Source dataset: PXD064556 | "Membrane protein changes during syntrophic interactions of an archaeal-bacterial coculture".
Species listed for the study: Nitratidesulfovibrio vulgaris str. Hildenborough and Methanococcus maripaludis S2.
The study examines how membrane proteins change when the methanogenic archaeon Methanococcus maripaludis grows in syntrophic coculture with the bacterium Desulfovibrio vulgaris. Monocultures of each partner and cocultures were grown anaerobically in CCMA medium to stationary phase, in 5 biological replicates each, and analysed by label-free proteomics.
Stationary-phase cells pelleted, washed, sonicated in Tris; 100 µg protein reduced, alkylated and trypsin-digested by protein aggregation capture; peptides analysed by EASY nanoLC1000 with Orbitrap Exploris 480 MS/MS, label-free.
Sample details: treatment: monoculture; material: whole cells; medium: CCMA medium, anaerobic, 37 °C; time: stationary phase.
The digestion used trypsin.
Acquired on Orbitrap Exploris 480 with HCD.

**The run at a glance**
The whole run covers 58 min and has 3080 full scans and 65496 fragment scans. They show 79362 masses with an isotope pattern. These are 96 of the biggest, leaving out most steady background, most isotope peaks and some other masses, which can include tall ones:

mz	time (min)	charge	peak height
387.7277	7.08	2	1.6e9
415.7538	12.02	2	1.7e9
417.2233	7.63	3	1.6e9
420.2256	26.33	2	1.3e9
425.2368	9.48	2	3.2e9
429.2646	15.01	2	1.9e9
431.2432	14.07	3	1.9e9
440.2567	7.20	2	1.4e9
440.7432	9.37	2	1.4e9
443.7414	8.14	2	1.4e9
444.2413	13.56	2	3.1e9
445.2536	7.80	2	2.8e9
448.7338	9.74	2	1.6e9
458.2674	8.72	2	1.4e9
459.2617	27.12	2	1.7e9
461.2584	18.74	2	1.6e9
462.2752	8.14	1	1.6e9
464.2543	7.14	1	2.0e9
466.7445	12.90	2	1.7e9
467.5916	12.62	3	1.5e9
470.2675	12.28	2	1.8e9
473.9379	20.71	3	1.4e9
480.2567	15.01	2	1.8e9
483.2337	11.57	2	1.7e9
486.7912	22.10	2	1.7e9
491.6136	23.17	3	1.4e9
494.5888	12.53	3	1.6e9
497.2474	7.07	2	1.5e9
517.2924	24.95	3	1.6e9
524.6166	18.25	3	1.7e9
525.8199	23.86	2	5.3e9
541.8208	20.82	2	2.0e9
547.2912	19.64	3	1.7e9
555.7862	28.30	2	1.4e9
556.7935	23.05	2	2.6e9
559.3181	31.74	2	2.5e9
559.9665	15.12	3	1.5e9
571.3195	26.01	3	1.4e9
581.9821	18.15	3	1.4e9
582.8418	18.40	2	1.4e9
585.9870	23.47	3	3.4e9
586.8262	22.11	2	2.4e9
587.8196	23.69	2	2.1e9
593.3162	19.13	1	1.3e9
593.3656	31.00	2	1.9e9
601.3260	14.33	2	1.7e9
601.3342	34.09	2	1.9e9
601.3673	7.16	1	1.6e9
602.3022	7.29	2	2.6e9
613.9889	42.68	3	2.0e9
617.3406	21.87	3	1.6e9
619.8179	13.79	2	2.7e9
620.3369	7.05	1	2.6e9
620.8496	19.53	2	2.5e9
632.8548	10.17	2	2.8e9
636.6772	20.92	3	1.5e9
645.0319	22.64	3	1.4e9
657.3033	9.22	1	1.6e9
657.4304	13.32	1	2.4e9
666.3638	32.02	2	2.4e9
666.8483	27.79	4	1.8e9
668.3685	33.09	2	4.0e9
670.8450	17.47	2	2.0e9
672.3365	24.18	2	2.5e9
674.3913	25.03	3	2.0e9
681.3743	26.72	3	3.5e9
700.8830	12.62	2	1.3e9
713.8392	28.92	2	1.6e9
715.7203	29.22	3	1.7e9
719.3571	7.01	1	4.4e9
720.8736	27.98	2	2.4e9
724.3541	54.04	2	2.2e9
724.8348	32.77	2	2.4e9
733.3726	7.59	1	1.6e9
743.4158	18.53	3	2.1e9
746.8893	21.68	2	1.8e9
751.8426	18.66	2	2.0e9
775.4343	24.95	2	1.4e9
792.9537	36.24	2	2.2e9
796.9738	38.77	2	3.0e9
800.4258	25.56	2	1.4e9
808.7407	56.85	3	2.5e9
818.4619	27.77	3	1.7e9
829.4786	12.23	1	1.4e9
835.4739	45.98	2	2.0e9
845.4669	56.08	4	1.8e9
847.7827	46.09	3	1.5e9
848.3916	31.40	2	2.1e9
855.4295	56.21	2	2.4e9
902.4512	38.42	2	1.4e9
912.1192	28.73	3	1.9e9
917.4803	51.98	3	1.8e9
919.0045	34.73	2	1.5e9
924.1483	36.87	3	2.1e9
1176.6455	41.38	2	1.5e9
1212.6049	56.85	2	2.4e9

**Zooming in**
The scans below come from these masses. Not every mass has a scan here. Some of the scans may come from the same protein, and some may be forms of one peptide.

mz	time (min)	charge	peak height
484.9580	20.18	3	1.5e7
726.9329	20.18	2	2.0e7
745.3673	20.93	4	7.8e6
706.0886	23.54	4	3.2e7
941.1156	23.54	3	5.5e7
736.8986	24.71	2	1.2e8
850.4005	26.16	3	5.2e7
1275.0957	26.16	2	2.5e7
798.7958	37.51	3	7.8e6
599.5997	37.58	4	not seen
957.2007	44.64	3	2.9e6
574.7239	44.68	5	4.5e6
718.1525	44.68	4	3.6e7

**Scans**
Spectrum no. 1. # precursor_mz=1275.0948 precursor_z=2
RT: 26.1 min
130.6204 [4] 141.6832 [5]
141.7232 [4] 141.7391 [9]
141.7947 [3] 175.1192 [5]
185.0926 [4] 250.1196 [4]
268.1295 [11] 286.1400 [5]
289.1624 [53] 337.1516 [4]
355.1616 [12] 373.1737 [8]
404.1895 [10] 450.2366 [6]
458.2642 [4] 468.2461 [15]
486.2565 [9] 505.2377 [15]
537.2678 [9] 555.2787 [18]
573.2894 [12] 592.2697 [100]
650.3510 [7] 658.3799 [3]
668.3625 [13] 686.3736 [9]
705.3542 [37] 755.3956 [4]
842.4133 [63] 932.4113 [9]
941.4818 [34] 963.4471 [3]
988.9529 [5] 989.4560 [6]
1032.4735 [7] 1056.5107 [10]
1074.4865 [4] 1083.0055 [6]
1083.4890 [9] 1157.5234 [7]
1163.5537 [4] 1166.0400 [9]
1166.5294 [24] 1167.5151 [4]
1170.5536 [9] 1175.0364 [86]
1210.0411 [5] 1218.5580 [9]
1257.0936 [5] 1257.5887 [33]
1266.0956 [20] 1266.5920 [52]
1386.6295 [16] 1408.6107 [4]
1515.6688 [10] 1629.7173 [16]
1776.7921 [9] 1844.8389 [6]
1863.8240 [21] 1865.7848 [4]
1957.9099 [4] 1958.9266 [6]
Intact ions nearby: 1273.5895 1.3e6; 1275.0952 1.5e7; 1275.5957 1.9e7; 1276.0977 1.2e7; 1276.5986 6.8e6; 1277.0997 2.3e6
Call: LSPSTSISFNEESNDVHISTDGGR - 0.99
Annotated peaks: {"y1+": 175.12, "int SP": 185.09, "int PST-H2O": 268.13, "int PST": 286.14, "y3+": 289.16, "int SPST": 373.17, "y4+": 404.19, "a5+": 458.26, "b5-H2O+": 468.25, "b5+": 486.26, "y5+": 505.24, "b6-H2O+": 555.28, "b6+": 573.29, "y6+": 592.27, "a7+": 658.38, "b7-H2O+": 668.36, "b7+": 686.37, "y7+": 705.35, "b8-H2O+": 755.40, "y8+": 842.41, "y17++": 932.41, "y9+": 941.48, "y18++": 988.95, "y18++ iso1": 989.46, "y19++": 1032.47, "y10+": 1056.51, "y20-NH3++": 1074.49, "b11+": 1163.55, "y22-H2O++": 1166.04, "y22-NH3++": 1166.53, "y11+": 1170.55, "y22++": 1175.04, "y23-NH3++": 1210.04, "y23++": 1218.56, "y12+": 1257.59, "precursor-H2O++": 1266.10, "precursor-NH3++": 1266.59, "y13+": 1386.63, "y14+": 1515.67, "y15+": 1629.72, "y16+": 1776.79, "b17+": 1844.84, "y17+": 1863.82, "b18+": 1957.91, "b18+ iso1": 1958.93}

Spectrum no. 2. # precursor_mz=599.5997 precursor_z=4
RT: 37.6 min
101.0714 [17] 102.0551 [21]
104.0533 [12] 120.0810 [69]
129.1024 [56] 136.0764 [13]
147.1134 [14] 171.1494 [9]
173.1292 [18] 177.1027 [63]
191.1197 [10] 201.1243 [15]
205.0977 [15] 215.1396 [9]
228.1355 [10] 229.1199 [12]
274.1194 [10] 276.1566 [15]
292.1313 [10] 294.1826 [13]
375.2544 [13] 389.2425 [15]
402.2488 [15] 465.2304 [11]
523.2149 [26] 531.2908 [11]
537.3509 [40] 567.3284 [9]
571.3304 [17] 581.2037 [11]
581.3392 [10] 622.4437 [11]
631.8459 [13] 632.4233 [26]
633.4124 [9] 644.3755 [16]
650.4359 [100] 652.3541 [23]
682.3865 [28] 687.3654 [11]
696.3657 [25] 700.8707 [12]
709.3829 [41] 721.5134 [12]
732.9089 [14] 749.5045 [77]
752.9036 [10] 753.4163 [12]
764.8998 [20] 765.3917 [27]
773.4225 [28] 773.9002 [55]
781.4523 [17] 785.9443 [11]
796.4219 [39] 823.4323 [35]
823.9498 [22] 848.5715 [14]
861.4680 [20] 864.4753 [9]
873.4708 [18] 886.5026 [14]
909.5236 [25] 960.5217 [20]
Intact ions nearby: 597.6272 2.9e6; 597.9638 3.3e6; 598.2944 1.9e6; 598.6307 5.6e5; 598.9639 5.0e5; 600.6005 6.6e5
Call: AVRPLIVVENGASKVTEEILEK via the M+1 peak - 0.99
Annotated peaks: {"Imm-E": 102.06, "y1-H2O+": 129.10, "y1+": 147.11, "int VT-CO": 173.13, "int VT": 201.12, "int VE": 229.12, "y2+": 276.16, "b7++": 375.25, "y3+": 389.24, "b5+": 537.35, "a6+": 622.44, "b6-H2O+": 632.42, "b6-NH3+": 633.41, "b6+": 650.44, "y12++": 652.35, "y13-NH3++": 700.87, "y13++": 709.38, "a7+": 721.51, "b7+": 749.50, "y14-H2O++": 764.90, "y14-NH3++": 765.39, "y14++": 773.90, "y15++": 823.43, "b8+": 848.57, "y7+": 861.47, "y8+": 960.52}

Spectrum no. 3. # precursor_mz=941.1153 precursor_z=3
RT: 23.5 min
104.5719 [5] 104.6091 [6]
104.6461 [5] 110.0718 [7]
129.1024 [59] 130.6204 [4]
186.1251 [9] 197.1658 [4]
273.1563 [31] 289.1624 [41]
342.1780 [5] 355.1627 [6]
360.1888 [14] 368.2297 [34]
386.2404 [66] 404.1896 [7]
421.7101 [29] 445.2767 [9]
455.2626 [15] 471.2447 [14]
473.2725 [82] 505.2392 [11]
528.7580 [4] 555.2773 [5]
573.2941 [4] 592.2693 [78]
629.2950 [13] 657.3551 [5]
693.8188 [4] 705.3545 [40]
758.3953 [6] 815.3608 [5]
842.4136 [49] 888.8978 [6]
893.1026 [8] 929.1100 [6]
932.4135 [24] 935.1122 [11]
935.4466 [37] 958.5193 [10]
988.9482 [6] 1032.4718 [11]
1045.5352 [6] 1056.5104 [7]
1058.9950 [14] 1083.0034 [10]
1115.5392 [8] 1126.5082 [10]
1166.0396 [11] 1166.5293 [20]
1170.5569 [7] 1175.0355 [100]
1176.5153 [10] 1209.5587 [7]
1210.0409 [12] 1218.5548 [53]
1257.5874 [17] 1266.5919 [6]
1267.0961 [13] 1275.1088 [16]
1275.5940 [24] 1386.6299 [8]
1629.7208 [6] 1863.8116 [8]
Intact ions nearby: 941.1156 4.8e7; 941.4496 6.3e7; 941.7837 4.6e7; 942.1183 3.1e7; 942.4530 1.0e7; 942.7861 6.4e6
Against scan 1, this peptide measures about 272.15 Da heavier. Shared peaks include that scan's y13+, y15+, y17+, y17++, y18++, y19++, y22++ and y23++. Shifted by that mass: that scan's b7+ to 958.52 (b10+ here).
Call: SGKLSPSTSISFNEESNDVHISTDGGR - 0.99
Annotated peaks: {"Imm-H": 110.07, "int GK": 186.13, "b3+": 273.16, "y3+": 289.16, "b4-H2O+": 368.23, "b4+": 386.24, "y4+": 404.19, "y8++": 421.71, "a5+": 445.28, "b5-H2O+": 455.26, "y9++": 471.24, "b5+": 473.27, "y5+": 505.24, "y10++": 528.76, "y6+": 592.27, "y12++": 629.30, "b7+": 657.36, "y13++": 693.82, "y7+": 705.35, "y15++": 815.36, "y8+": 842.41, "y16++": 888.90, "y25+++": 893.10, "y17++": 932.41, "precursor-H2O+++": 935.11, "precursor-NH3+++": 935.45, "b10+": 958.52, "y18++": 988.95, "y19++": 1032.47, "y10+": 1056.51, "b20++": 1059.00, "y20++": 1083.00, "b21++": 1115.54, "y21++": 1126.51, "y22-H2O++": 1166.04, "y22-NH3++": 1166.53, "y11+": 1170.56, "y22++": 1175.04, "y23-NH3++": 1210.04, "y23++": 1218.55, "y12+": 1257.59, "y24-NH3++": 1266.59, "b24++": 1267.10, "y13+": 1386.63, "y15+": 1629.72, "y17+": 1863.81}

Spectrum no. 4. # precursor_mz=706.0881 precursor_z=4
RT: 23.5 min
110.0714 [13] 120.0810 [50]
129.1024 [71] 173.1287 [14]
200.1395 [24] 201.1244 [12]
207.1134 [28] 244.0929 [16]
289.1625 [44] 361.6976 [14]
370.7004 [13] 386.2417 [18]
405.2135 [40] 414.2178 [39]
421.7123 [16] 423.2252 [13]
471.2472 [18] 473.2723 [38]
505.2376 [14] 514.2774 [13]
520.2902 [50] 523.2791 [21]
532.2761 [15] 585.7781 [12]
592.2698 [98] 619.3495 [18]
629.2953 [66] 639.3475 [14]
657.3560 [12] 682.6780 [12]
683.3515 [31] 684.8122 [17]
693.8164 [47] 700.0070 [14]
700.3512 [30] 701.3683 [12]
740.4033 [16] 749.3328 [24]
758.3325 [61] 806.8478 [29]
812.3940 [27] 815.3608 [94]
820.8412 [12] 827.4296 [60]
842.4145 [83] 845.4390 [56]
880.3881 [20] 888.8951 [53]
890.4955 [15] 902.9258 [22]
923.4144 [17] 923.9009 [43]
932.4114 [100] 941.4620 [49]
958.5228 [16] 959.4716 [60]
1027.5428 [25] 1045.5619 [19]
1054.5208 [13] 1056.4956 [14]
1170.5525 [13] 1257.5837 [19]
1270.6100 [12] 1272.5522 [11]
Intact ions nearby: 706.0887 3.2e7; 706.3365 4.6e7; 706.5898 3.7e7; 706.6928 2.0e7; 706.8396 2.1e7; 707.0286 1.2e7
Same neutral mass as scan 3, in a different charge state and at about the same time. Recurring here: scan 3's y9++, y11+, y12+, y12++, y13++, y15++, y16++ and y17++.
Call: SGKLSPSTSISFNEESNDVHISTDGGR - 0.99
Annotated peaks: {"Imm-H": 110.07, "Imm-F": 120.08, "int LS-CO": 173.13, "int LS": 201.12, "int NE": 244.09, "y3+": 289.16, "b8-H2O++": 370.70, "b4+": 386.24, "b9-H2O++": 414.22, "y8++": 421.71, "b9++": 423.23, "y9++": 471.25, "b5+": 473.27, "y5+": 505.24, "b11-H2O++": 514.28, "b11++": 523.28, "y11++": 585.78, "y6+": 592.27, "y12++": 629.30, "b7-H2O+": 639.35, "b7+": 657.36, "y13-H2O++": 684.81, "y13++": 693.82, "y14-H2O++": 749.33, "y14++": 758.33, "y15-NH3++": 806.85, "y15++": 815.36, "b9-H2O+": 827.43, "y8+": 842.41, "b9+": 845.44, "y16-NH3++": 880.39, "y16++": 888.90, "y17-H2O++": 923.41, "y17-NH3++": 923.90, "y17++": 932.41, "b10+": 958.52, "b11-H2O+": 1027.54, "b11+": 1045.56, "y11+": 1170.55, "y12+": 1257.58}
Likely also present: AKLNYEKTDIEEYPTFR (3+, m/z 706.36): b2+ 200.14, y4+ 520.29, y5+ 683.35, y6+ 812.39, y8+ 1054.52

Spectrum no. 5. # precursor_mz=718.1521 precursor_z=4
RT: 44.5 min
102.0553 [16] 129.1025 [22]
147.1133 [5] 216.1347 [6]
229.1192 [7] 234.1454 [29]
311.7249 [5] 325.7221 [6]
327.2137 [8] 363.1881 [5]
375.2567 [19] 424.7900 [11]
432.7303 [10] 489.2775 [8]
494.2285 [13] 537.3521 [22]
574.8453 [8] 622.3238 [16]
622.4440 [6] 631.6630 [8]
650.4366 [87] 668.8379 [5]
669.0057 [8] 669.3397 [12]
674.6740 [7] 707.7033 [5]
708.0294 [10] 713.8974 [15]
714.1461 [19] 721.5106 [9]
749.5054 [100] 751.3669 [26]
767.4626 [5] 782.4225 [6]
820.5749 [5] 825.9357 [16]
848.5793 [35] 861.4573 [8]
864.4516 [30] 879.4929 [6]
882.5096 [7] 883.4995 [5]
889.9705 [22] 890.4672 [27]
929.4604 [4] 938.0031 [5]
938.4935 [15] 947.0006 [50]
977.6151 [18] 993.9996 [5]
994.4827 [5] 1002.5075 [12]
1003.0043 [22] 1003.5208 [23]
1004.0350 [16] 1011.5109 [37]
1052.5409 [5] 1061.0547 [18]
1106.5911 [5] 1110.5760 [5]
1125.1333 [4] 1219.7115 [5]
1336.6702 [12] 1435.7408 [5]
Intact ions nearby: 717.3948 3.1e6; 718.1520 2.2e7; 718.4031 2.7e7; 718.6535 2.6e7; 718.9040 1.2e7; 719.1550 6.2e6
Call: AVRPLIVVENGASKVTEEILEKMESK - 0.99
Annotated peaks: {"Imm-E": 102.06, "y1-H2O+": 129.10, "y1+": 147.11, "y2-H2O+": 216.13, "int VE": 229.12, "y2+": 234.15, "b6++": 325.72, "b3+": 327.21, "y3+": 363.19, "b7++": 375.26, "b8++": 424.79, "y7++": 432.73, "y8++": 489.28, "y4+": 494.23, "b5+": 537.35, "b11++": 574.85, "y5+": 622.32, "a6+": 622.44, "y17+++": 631.66, "b6+": 650.44, "y11++": 668.84, "y18+++": 674.67, "y19+++": 707.70, "precursor-NH3++++": 713.90, "precursor-NH3++++ iso1": 714.15, "a7+": 721.51, "b7+": 749.51, "y6+": 751.37, "b15++": 767.46, "y13++": 782.42, "a8+": 820.57, "y14++": 825.94, "b8+": 848.58, "y15++": 861.46, "y7+": 864.45, "b24+++": 879.49, "b17++": 882.51, "y16++": 889.97, "y16++ iso1": 890.47, "b9+": 977.62, "y18-H2O++": 1002.51, "y18-NH3++": 1003.00, "y18++": 1011.51, "y19-NH3++": 1052.54, "y19++": 1061.05, "y9+": 1106.59, "y20++": 1110.58, "b12+": 1219.71, "y11+": 1336.67, "y12+": 1435.74}

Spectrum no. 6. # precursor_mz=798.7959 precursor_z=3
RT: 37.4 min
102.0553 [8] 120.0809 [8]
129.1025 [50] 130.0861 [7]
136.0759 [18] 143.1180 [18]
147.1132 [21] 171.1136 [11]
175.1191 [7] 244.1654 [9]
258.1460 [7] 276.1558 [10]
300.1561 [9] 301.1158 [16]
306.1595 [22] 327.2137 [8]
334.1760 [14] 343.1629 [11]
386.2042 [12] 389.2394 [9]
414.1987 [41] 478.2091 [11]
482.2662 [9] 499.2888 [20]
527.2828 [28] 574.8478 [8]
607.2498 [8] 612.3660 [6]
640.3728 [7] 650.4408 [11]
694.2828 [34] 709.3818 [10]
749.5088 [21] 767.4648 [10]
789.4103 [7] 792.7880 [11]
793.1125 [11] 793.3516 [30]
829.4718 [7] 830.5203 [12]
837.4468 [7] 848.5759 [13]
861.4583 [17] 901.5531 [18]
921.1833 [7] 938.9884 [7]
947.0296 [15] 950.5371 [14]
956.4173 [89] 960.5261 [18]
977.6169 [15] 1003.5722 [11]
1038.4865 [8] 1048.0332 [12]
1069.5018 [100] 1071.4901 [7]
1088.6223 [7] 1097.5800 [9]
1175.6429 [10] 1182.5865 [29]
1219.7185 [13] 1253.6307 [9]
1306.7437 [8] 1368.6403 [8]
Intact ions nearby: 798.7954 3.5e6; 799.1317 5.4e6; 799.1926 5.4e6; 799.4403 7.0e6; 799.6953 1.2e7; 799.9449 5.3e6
Compared with scan 5, this peptide measures about 475.21 Da lighter. Shared peaks include that scan's b6+, b7+, b8+, b9+, b11++, b12+, b15++ and y1+. Moved by the same mass: scan 5's y6+ to 276.16 (y2+ here), y7+ to 389.24 (y3+ here), y11+ to 861.46 (y7+ here), y12+ to 960.53 (y8+ here).
Call: AVRPLIVVENGASKVTEEILEK - 0.99
Annotated peaks: {"Imm-E": 102.06, "y1-H2O+": 129.10, "y1-NH3+": 130.09, "a2+": 143.12, "y1+": 147.11, "b2+": 171.11, "y2-H2O+": 258.15, "y2+": 276.16, "int ENG": 301.12, "b3+": 327.21, "y3+": 389.24, "b11++": 574.85, "b6+": 650.44, "y13++": 709.38, "b7+": 749.51, "b15++": 767.46, "precursor-H2O+++": 792.79, "precursor-NH3+++": 793.11, "b8+": 848.58, "y7+": 861.46, "b18++": 947.03, "y8+": 960.53, "b9+": 977.62, "b19++": 1003.57, "y9+": 1088.62, "y10+": 1175.64, "b12+": 1219.72, "b13+": 1306.74}
Likely also present: GGIDAIIYVSEGDMR (2+, m/z 798.40): y1+ 175.12, y2+ 306.16, b4+ 343.16, b5+ 414.20, y4+ 478.21, b6+ 527.28, y5+ 607.25, b7+ 640.37, y6+ 694.28, y7+ 793.35, y8+ 956.42, y9+ 1069.50, y10+ 1182.59, y11+ 1253.63

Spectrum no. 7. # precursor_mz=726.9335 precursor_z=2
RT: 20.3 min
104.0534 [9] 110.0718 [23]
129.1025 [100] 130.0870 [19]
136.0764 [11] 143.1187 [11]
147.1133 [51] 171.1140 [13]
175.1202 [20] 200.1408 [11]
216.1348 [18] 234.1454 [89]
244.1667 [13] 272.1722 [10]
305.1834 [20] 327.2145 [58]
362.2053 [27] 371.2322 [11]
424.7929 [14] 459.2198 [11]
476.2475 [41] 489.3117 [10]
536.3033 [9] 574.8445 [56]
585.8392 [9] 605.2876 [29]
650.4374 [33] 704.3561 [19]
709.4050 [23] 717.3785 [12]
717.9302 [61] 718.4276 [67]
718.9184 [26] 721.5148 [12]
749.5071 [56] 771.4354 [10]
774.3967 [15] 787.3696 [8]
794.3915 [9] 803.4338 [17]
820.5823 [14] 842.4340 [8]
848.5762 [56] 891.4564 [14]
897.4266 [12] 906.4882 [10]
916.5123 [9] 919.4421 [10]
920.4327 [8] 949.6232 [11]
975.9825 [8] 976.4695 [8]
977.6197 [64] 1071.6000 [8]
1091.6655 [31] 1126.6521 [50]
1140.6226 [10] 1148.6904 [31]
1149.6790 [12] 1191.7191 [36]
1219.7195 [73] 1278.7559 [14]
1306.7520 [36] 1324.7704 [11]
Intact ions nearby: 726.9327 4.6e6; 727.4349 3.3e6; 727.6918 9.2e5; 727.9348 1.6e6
Against scan 6, the neutral mass is about 941.51 Da lighter. The peaks in common include scan 6's b6+, b7+, b8+, b9+, b11++, b12+, b13+ and y1+.
Call: AVRPLIVVENGASK - 0.99
Annotated peaks: {"y1-H2O+": 129.10, "y1-NH3+": 130.09, "a2+": 143.12, "y1+": 147.11, "b2+": 171.11, "y2-H2O+": 216.13, "y2+": 234.15, "y3+": 305.18, "b3+": 327.21, "y4+": 362.21, "b8++": 424.79, "y5-NH3+": 459.22, "y5+": 476.25, "b9++": 489.31, "b11++": 574.84, "y6+": 605.29, "b6+": 650.44, "y7+": 704.36, "precursor-H2O++": 717.93, "precursor-NH3++": 718.43, "a7+": 721.51, "b7+": 749.51, "y8+": 803.43, "a8+": 820.58, "b8+": 848.58, "y9+": 916.51, "a9+": 949.62, "b9+": 977.62, "b10+": 1091.67, "y11+": 1126.65, "b11+": 1148.69, "a12+": 1191.72, "b12+": 1219.72, "a13+": 1278.76, "b13+": 1306.75}

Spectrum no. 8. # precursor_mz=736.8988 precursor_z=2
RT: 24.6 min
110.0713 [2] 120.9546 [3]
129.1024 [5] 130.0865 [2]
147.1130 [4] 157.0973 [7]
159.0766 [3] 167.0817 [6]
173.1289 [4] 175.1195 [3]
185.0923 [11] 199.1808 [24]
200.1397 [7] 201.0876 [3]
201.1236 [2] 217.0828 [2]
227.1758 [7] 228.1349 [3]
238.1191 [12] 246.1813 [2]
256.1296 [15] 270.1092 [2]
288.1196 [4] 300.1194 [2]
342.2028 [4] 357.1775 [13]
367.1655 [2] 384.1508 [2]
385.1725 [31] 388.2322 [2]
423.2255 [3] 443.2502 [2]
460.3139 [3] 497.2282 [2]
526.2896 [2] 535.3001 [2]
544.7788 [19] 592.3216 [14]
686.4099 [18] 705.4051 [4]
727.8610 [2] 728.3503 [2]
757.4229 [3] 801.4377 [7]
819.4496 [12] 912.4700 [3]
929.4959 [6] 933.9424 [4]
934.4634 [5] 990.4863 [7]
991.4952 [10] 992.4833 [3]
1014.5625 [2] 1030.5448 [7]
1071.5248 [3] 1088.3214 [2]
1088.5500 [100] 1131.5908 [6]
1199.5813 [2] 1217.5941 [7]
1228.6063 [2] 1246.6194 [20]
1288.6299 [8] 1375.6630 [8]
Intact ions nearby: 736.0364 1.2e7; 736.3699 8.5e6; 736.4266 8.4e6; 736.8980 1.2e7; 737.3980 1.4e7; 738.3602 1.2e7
Call: LIDTTQDPETLVK - 0.99
Annotated peaks: {"y1-H2O+": 129.10, "y1-NH3+": 130.09, "y1+": 147.11, "a2+": 199.18, "b2+": 227.18, "y2+": 246.18, "b3+": 342.20, "b4+": 443.25, "y4+": 460.31, "b5-H2O+": 526.29, "y6+": 686.41, "y7+": 801.44, "y8-NH3+": 912.47, "y8+": 929.50, "y9+": 1030.54, "y10+": 1131.59, "y11-H2O+": 1228.61, "y11+": 1246.62}

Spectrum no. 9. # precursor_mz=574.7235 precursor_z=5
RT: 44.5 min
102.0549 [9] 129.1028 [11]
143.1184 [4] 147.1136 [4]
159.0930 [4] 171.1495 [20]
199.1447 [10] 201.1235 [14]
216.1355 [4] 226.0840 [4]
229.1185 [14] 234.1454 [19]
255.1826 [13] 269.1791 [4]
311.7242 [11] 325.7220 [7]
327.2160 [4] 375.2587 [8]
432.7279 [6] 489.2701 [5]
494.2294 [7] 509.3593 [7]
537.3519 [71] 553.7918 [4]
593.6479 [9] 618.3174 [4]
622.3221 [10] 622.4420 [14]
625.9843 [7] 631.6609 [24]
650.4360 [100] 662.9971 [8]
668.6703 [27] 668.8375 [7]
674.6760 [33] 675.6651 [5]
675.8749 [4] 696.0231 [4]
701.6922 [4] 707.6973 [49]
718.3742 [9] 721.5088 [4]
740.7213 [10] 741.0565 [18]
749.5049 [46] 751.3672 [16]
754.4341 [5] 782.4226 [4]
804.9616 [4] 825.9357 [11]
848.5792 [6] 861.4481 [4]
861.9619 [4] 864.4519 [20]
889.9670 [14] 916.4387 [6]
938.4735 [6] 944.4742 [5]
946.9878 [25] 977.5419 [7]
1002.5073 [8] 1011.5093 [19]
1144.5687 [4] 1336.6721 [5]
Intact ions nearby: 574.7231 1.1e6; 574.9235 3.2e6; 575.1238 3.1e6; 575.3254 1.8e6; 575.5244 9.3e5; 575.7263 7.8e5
Same neutral mass as scan 5, at another charge and at about the same time. The peaks in common include that scan's y13++, y14++, y15++, y16++, y17+++, y18++, y18+++ and y19+++.
Call: AVRPLIVVENGASKVTEEILEKMESK - 0.99
Annotated peaks: {"Imm-E": 102.05, "y1-H2O+": 129.10, "a2+": 143.12, "y1+": 147.11, "int VV-CO": 171.15, "int VV": 199.14, "int VT": 201.12, "y2-H2O+": 216.14, "int VE": 229.12, "y2+": 234.15, "b5++": 269.18, "b6++": 325.72, "b3+": 327.22, "b7++": 375.26, "y7++": 432.73, "y8++": 489.27, "y4+": 494.23, "a5+": 509.36, "b5+": 537.35, "y9++": 553.79, "y16+++": 593.65, "y10++": 618.32, "y5+": 622.32, "a6+": 622.44, "y17+++": 631.66, "b6+": 650.44, "y11++": 668.84, "y18+++": 674.68, "y19+++": 707.70, "y12++": 718.37, "a7+": 721.51, "y20+++": 740.72, "y20+++ iso1": 741.06, "b7+": 749.50, "y6+": 751.37, "y13++": 782.42, "y14++": 825.94, "b8+": 848.58, "y15++": 861.45, "y7+": 864.45, "y16++": 889.97, "y17-NH3++": 938.47, "y17++": 946.99, "y8+": 977.54, "y18-H2O++": 1002.51, "y18++": 1011.51, "y11+": 1336.67}

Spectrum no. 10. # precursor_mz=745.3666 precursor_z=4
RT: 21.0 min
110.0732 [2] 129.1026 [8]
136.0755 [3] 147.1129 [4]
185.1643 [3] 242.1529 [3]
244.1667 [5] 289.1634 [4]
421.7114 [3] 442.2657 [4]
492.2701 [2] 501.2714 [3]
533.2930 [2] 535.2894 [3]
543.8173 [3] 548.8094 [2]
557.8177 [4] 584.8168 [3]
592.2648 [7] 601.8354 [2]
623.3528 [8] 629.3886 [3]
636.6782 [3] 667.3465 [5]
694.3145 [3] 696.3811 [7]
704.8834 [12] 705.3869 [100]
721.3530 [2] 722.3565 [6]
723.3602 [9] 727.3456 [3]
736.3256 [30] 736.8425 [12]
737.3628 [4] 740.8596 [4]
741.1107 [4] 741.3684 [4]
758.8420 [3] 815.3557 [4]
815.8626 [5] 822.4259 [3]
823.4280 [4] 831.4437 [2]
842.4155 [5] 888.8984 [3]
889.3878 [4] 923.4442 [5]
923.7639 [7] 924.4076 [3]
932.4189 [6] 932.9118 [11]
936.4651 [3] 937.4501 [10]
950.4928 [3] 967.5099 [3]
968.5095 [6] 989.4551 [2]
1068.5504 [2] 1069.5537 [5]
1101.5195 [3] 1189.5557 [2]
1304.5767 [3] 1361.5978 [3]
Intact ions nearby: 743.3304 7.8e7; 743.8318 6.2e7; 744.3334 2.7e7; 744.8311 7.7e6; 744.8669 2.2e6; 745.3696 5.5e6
Call: RSGKLSPSTSISFNEESNDVHISTDGGR via the M+1 peak - 0.60; alternatively RSGKLSPSTSISFNEESN[Deamidated]DVHISTDGGR - 0.25
Annotated peaks for the leading candidate: {"Imm-H": 110.07, "y3+": 289.16, "y8++": 421.71, "b10-H2O++": 492.27, "b10++": 501.27, "b11-H2O++": 548.81, "b11++": 557.82, "y6+": 592.26, "precursor-NH3++++": 740.86, "precursor-NH3++++ iso1": 741.11, "precursor-NH3++++ iso2": 741.37, "y15++": 815.36, "y15++ iso1": 815.86, "y8+": 842.42, "y16++": 888.90, "y17++": 932.42}

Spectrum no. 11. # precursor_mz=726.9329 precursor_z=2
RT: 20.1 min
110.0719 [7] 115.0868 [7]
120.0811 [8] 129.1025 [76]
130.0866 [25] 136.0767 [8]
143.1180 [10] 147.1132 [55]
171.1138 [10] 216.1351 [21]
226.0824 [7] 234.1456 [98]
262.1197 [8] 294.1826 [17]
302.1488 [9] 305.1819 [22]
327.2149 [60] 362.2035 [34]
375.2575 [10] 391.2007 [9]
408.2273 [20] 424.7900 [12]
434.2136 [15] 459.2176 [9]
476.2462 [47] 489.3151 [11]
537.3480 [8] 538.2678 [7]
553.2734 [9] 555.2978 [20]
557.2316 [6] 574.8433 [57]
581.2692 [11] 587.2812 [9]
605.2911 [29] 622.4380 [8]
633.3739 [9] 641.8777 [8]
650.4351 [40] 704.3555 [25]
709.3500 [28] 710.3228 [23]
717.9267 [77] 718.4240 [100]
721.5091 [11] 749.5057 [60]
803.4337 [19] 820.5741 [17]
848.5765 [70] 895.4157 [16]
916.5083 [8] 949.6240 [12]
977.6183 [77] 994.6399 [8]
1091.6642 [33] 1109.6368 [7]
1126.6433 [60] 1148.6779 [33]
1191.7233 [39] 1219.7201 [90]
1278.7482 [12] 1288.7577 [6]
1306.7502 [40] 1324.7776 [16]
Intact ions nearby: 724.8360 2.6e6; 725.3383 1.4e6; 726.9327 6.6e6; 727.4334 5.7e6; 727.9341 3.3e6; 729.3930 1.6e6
The same precursor as scan 7 and at about the same time. Recurring here: that scan's y3+, y4+, y5+, y6+, y7+, y8+, y9+ and y11+.
Call: AVRPLIVVENGASK - 0.99
Annotated peaks: {"y1-H2O+": 129.10, "y1-NH3+": 130.09, "a2+": 143.12, "y1+": 147.11, "b2+": 171.11, "y2-H2O+": 216.14, "y2+": 234.15, "y3+": 305.18, "b3+": 327.21, "y4+": 362.20, "b7++": 375.26, "b8++": 424.79, "y5-NH3+": 459.22, "y5+": 476.25, "b9++": 489.32, "b5+": 537.35, "b11++": 574.84, "y6-H2O+": 587.28, "y6+": 605.29, "a6+": 622.44, "y12-NH3++": 633.37, "y12++": 641.88, "b6+": 650.44, "y7+": 704.36, "precursor-H2O++": 717.93, "precursor-NH3++": 718.42, "a7+": 721.51, "b7+": 749.51, "y8+": 803.43, "a8+": 820.57, "b8+": 848.58, "y9+": 916.51, "a9+": 949.62, "b9+": 977.62, "b10+": 1091.66, "y11-NH3+": 1109.64, "y11+": 1126.64, "b11+": 1148.68, "a12+": 1191.72, "b12+": 1219.72, "a13+": 1278.75, "b13-H2O+": 1288.76, "b13+": 1306.75}

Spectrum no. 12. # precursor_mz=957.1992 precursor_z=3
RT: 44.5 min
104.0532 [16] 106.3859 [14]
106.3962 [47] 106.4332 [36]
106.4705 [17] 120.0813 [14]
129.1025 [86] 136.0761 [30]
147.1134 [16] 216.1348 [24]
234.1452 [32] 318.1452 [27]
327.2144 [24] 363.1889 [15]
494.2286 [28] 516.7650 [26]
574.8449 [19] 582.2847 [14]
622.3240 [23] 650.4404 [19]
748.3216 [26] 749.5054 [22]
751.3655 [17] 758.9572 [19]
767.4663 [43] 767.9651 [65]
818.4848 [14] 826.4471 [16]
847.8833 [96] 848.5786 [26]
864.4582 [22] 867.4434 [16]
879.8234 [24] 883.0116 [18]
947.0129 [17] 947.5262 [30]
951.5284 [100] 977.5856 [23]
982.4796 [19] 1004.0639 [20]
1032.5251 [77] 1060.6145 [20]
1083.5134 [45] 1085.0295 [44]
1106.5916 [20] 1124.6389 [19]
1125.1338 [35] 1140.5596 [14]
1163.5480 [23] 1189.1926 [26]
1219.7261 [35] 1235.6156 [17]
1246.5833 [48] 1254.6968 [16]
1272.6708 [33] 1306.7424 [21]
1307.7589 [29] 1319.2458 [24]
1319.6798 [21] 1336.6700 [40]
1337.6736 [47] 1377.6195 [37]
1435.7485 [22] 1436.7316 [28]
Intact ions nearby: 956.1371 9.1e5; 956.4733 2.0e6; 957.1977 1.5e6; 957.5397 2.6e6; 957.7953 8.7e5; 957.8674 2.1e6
The same neutral mass as scan 5, in a different charge state and at about the same time. The peaks in common include that scan's y3+, y4+, y5+, y6+, y7+, y9+, y11+ and y12+.
Call: AVRPLIVVENGASKVTEEILEKMESK - 0.99
Annotated peaks: {"Imm-M": 104.05, "y1-H2O+": 129.10, "y1+": 147.11, "y2-H2O+": 216.13, "y2+": 234.15, "b3+": 327.21, "y3+": 363.19, "y4+": 494.23, "b11++": 574.84, "y5+": 622.32, "b6+": 650.44, "b7+": 749.51, "y6+": 751.37, "b15-NH3++": 758.96, "b15++": 767.47, "b15++ iso1": 767.97, "b8+": 848.58, "y7+": 864.46, "b18++": 947.01, "precursor-NH3+++": 951.53, "y9+": 1106.59, "b21++": 1124.64, "b21++ iso1": 1125.13, "b12+": 1219.73, "y10+": 1235.62, "b13+": 1306.74, "y11+": 1336.67, "y11+ iso1": 1337.67, "y12+": 1435.75}

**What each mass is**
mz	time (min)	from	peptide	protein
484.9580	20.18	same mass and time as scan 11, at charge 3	AVRPLIVVENGASK	rpoB1
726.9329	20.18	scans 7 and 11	AVRPLIVVENGASK	rpoB1
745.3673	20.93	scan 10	RSGKLSPSTSISFNEESNDVHISTDGGR via the M+1 peak (uncertain)	rpoB1
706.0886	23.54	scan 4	SGKLSPSTSISFNEESNDVHISTDGGR	rpoB1
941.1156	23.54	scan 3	SGKLSPSTSISFNEESNDVHISTDGGR	rpoB1
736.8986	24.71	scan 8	LIDTTQDPETLVK	rpoB1
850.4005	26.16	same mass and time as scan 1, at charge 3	LSPSTSISFNEESNDVHISTDGGR	rpoB1
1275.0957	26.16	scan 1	LSPSTSISFNEESNDVHISTDGGR	rpoB1
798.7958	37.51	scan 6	AVRPLIVVENGASKVTEEILEK	rpoB1
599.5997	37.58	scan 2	AVRPLIVVENGASKVTEEILEK via the M+1 peak	rpoB1
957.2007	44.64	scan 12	AVRPLIVVENGASKVTEEILEKMESK	rpoB1
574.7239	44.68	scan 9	AVRPLIVVENGASKVTEEILEKMESK	rpoB1
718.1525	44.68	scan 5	AVRPLIVVENGASKVTEEILEKMESK	rpoB1

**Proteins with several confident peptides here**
- Scans 1, 2, 3, 4, 5, 6, 7, 8, 9, 10, 11 and 12: 7 peptides of DNA-directed RNA polymerase subunit beta (rpoB1, Q6LXI9). These scans cover residues 13-25 and 32-85 of its 611 residues.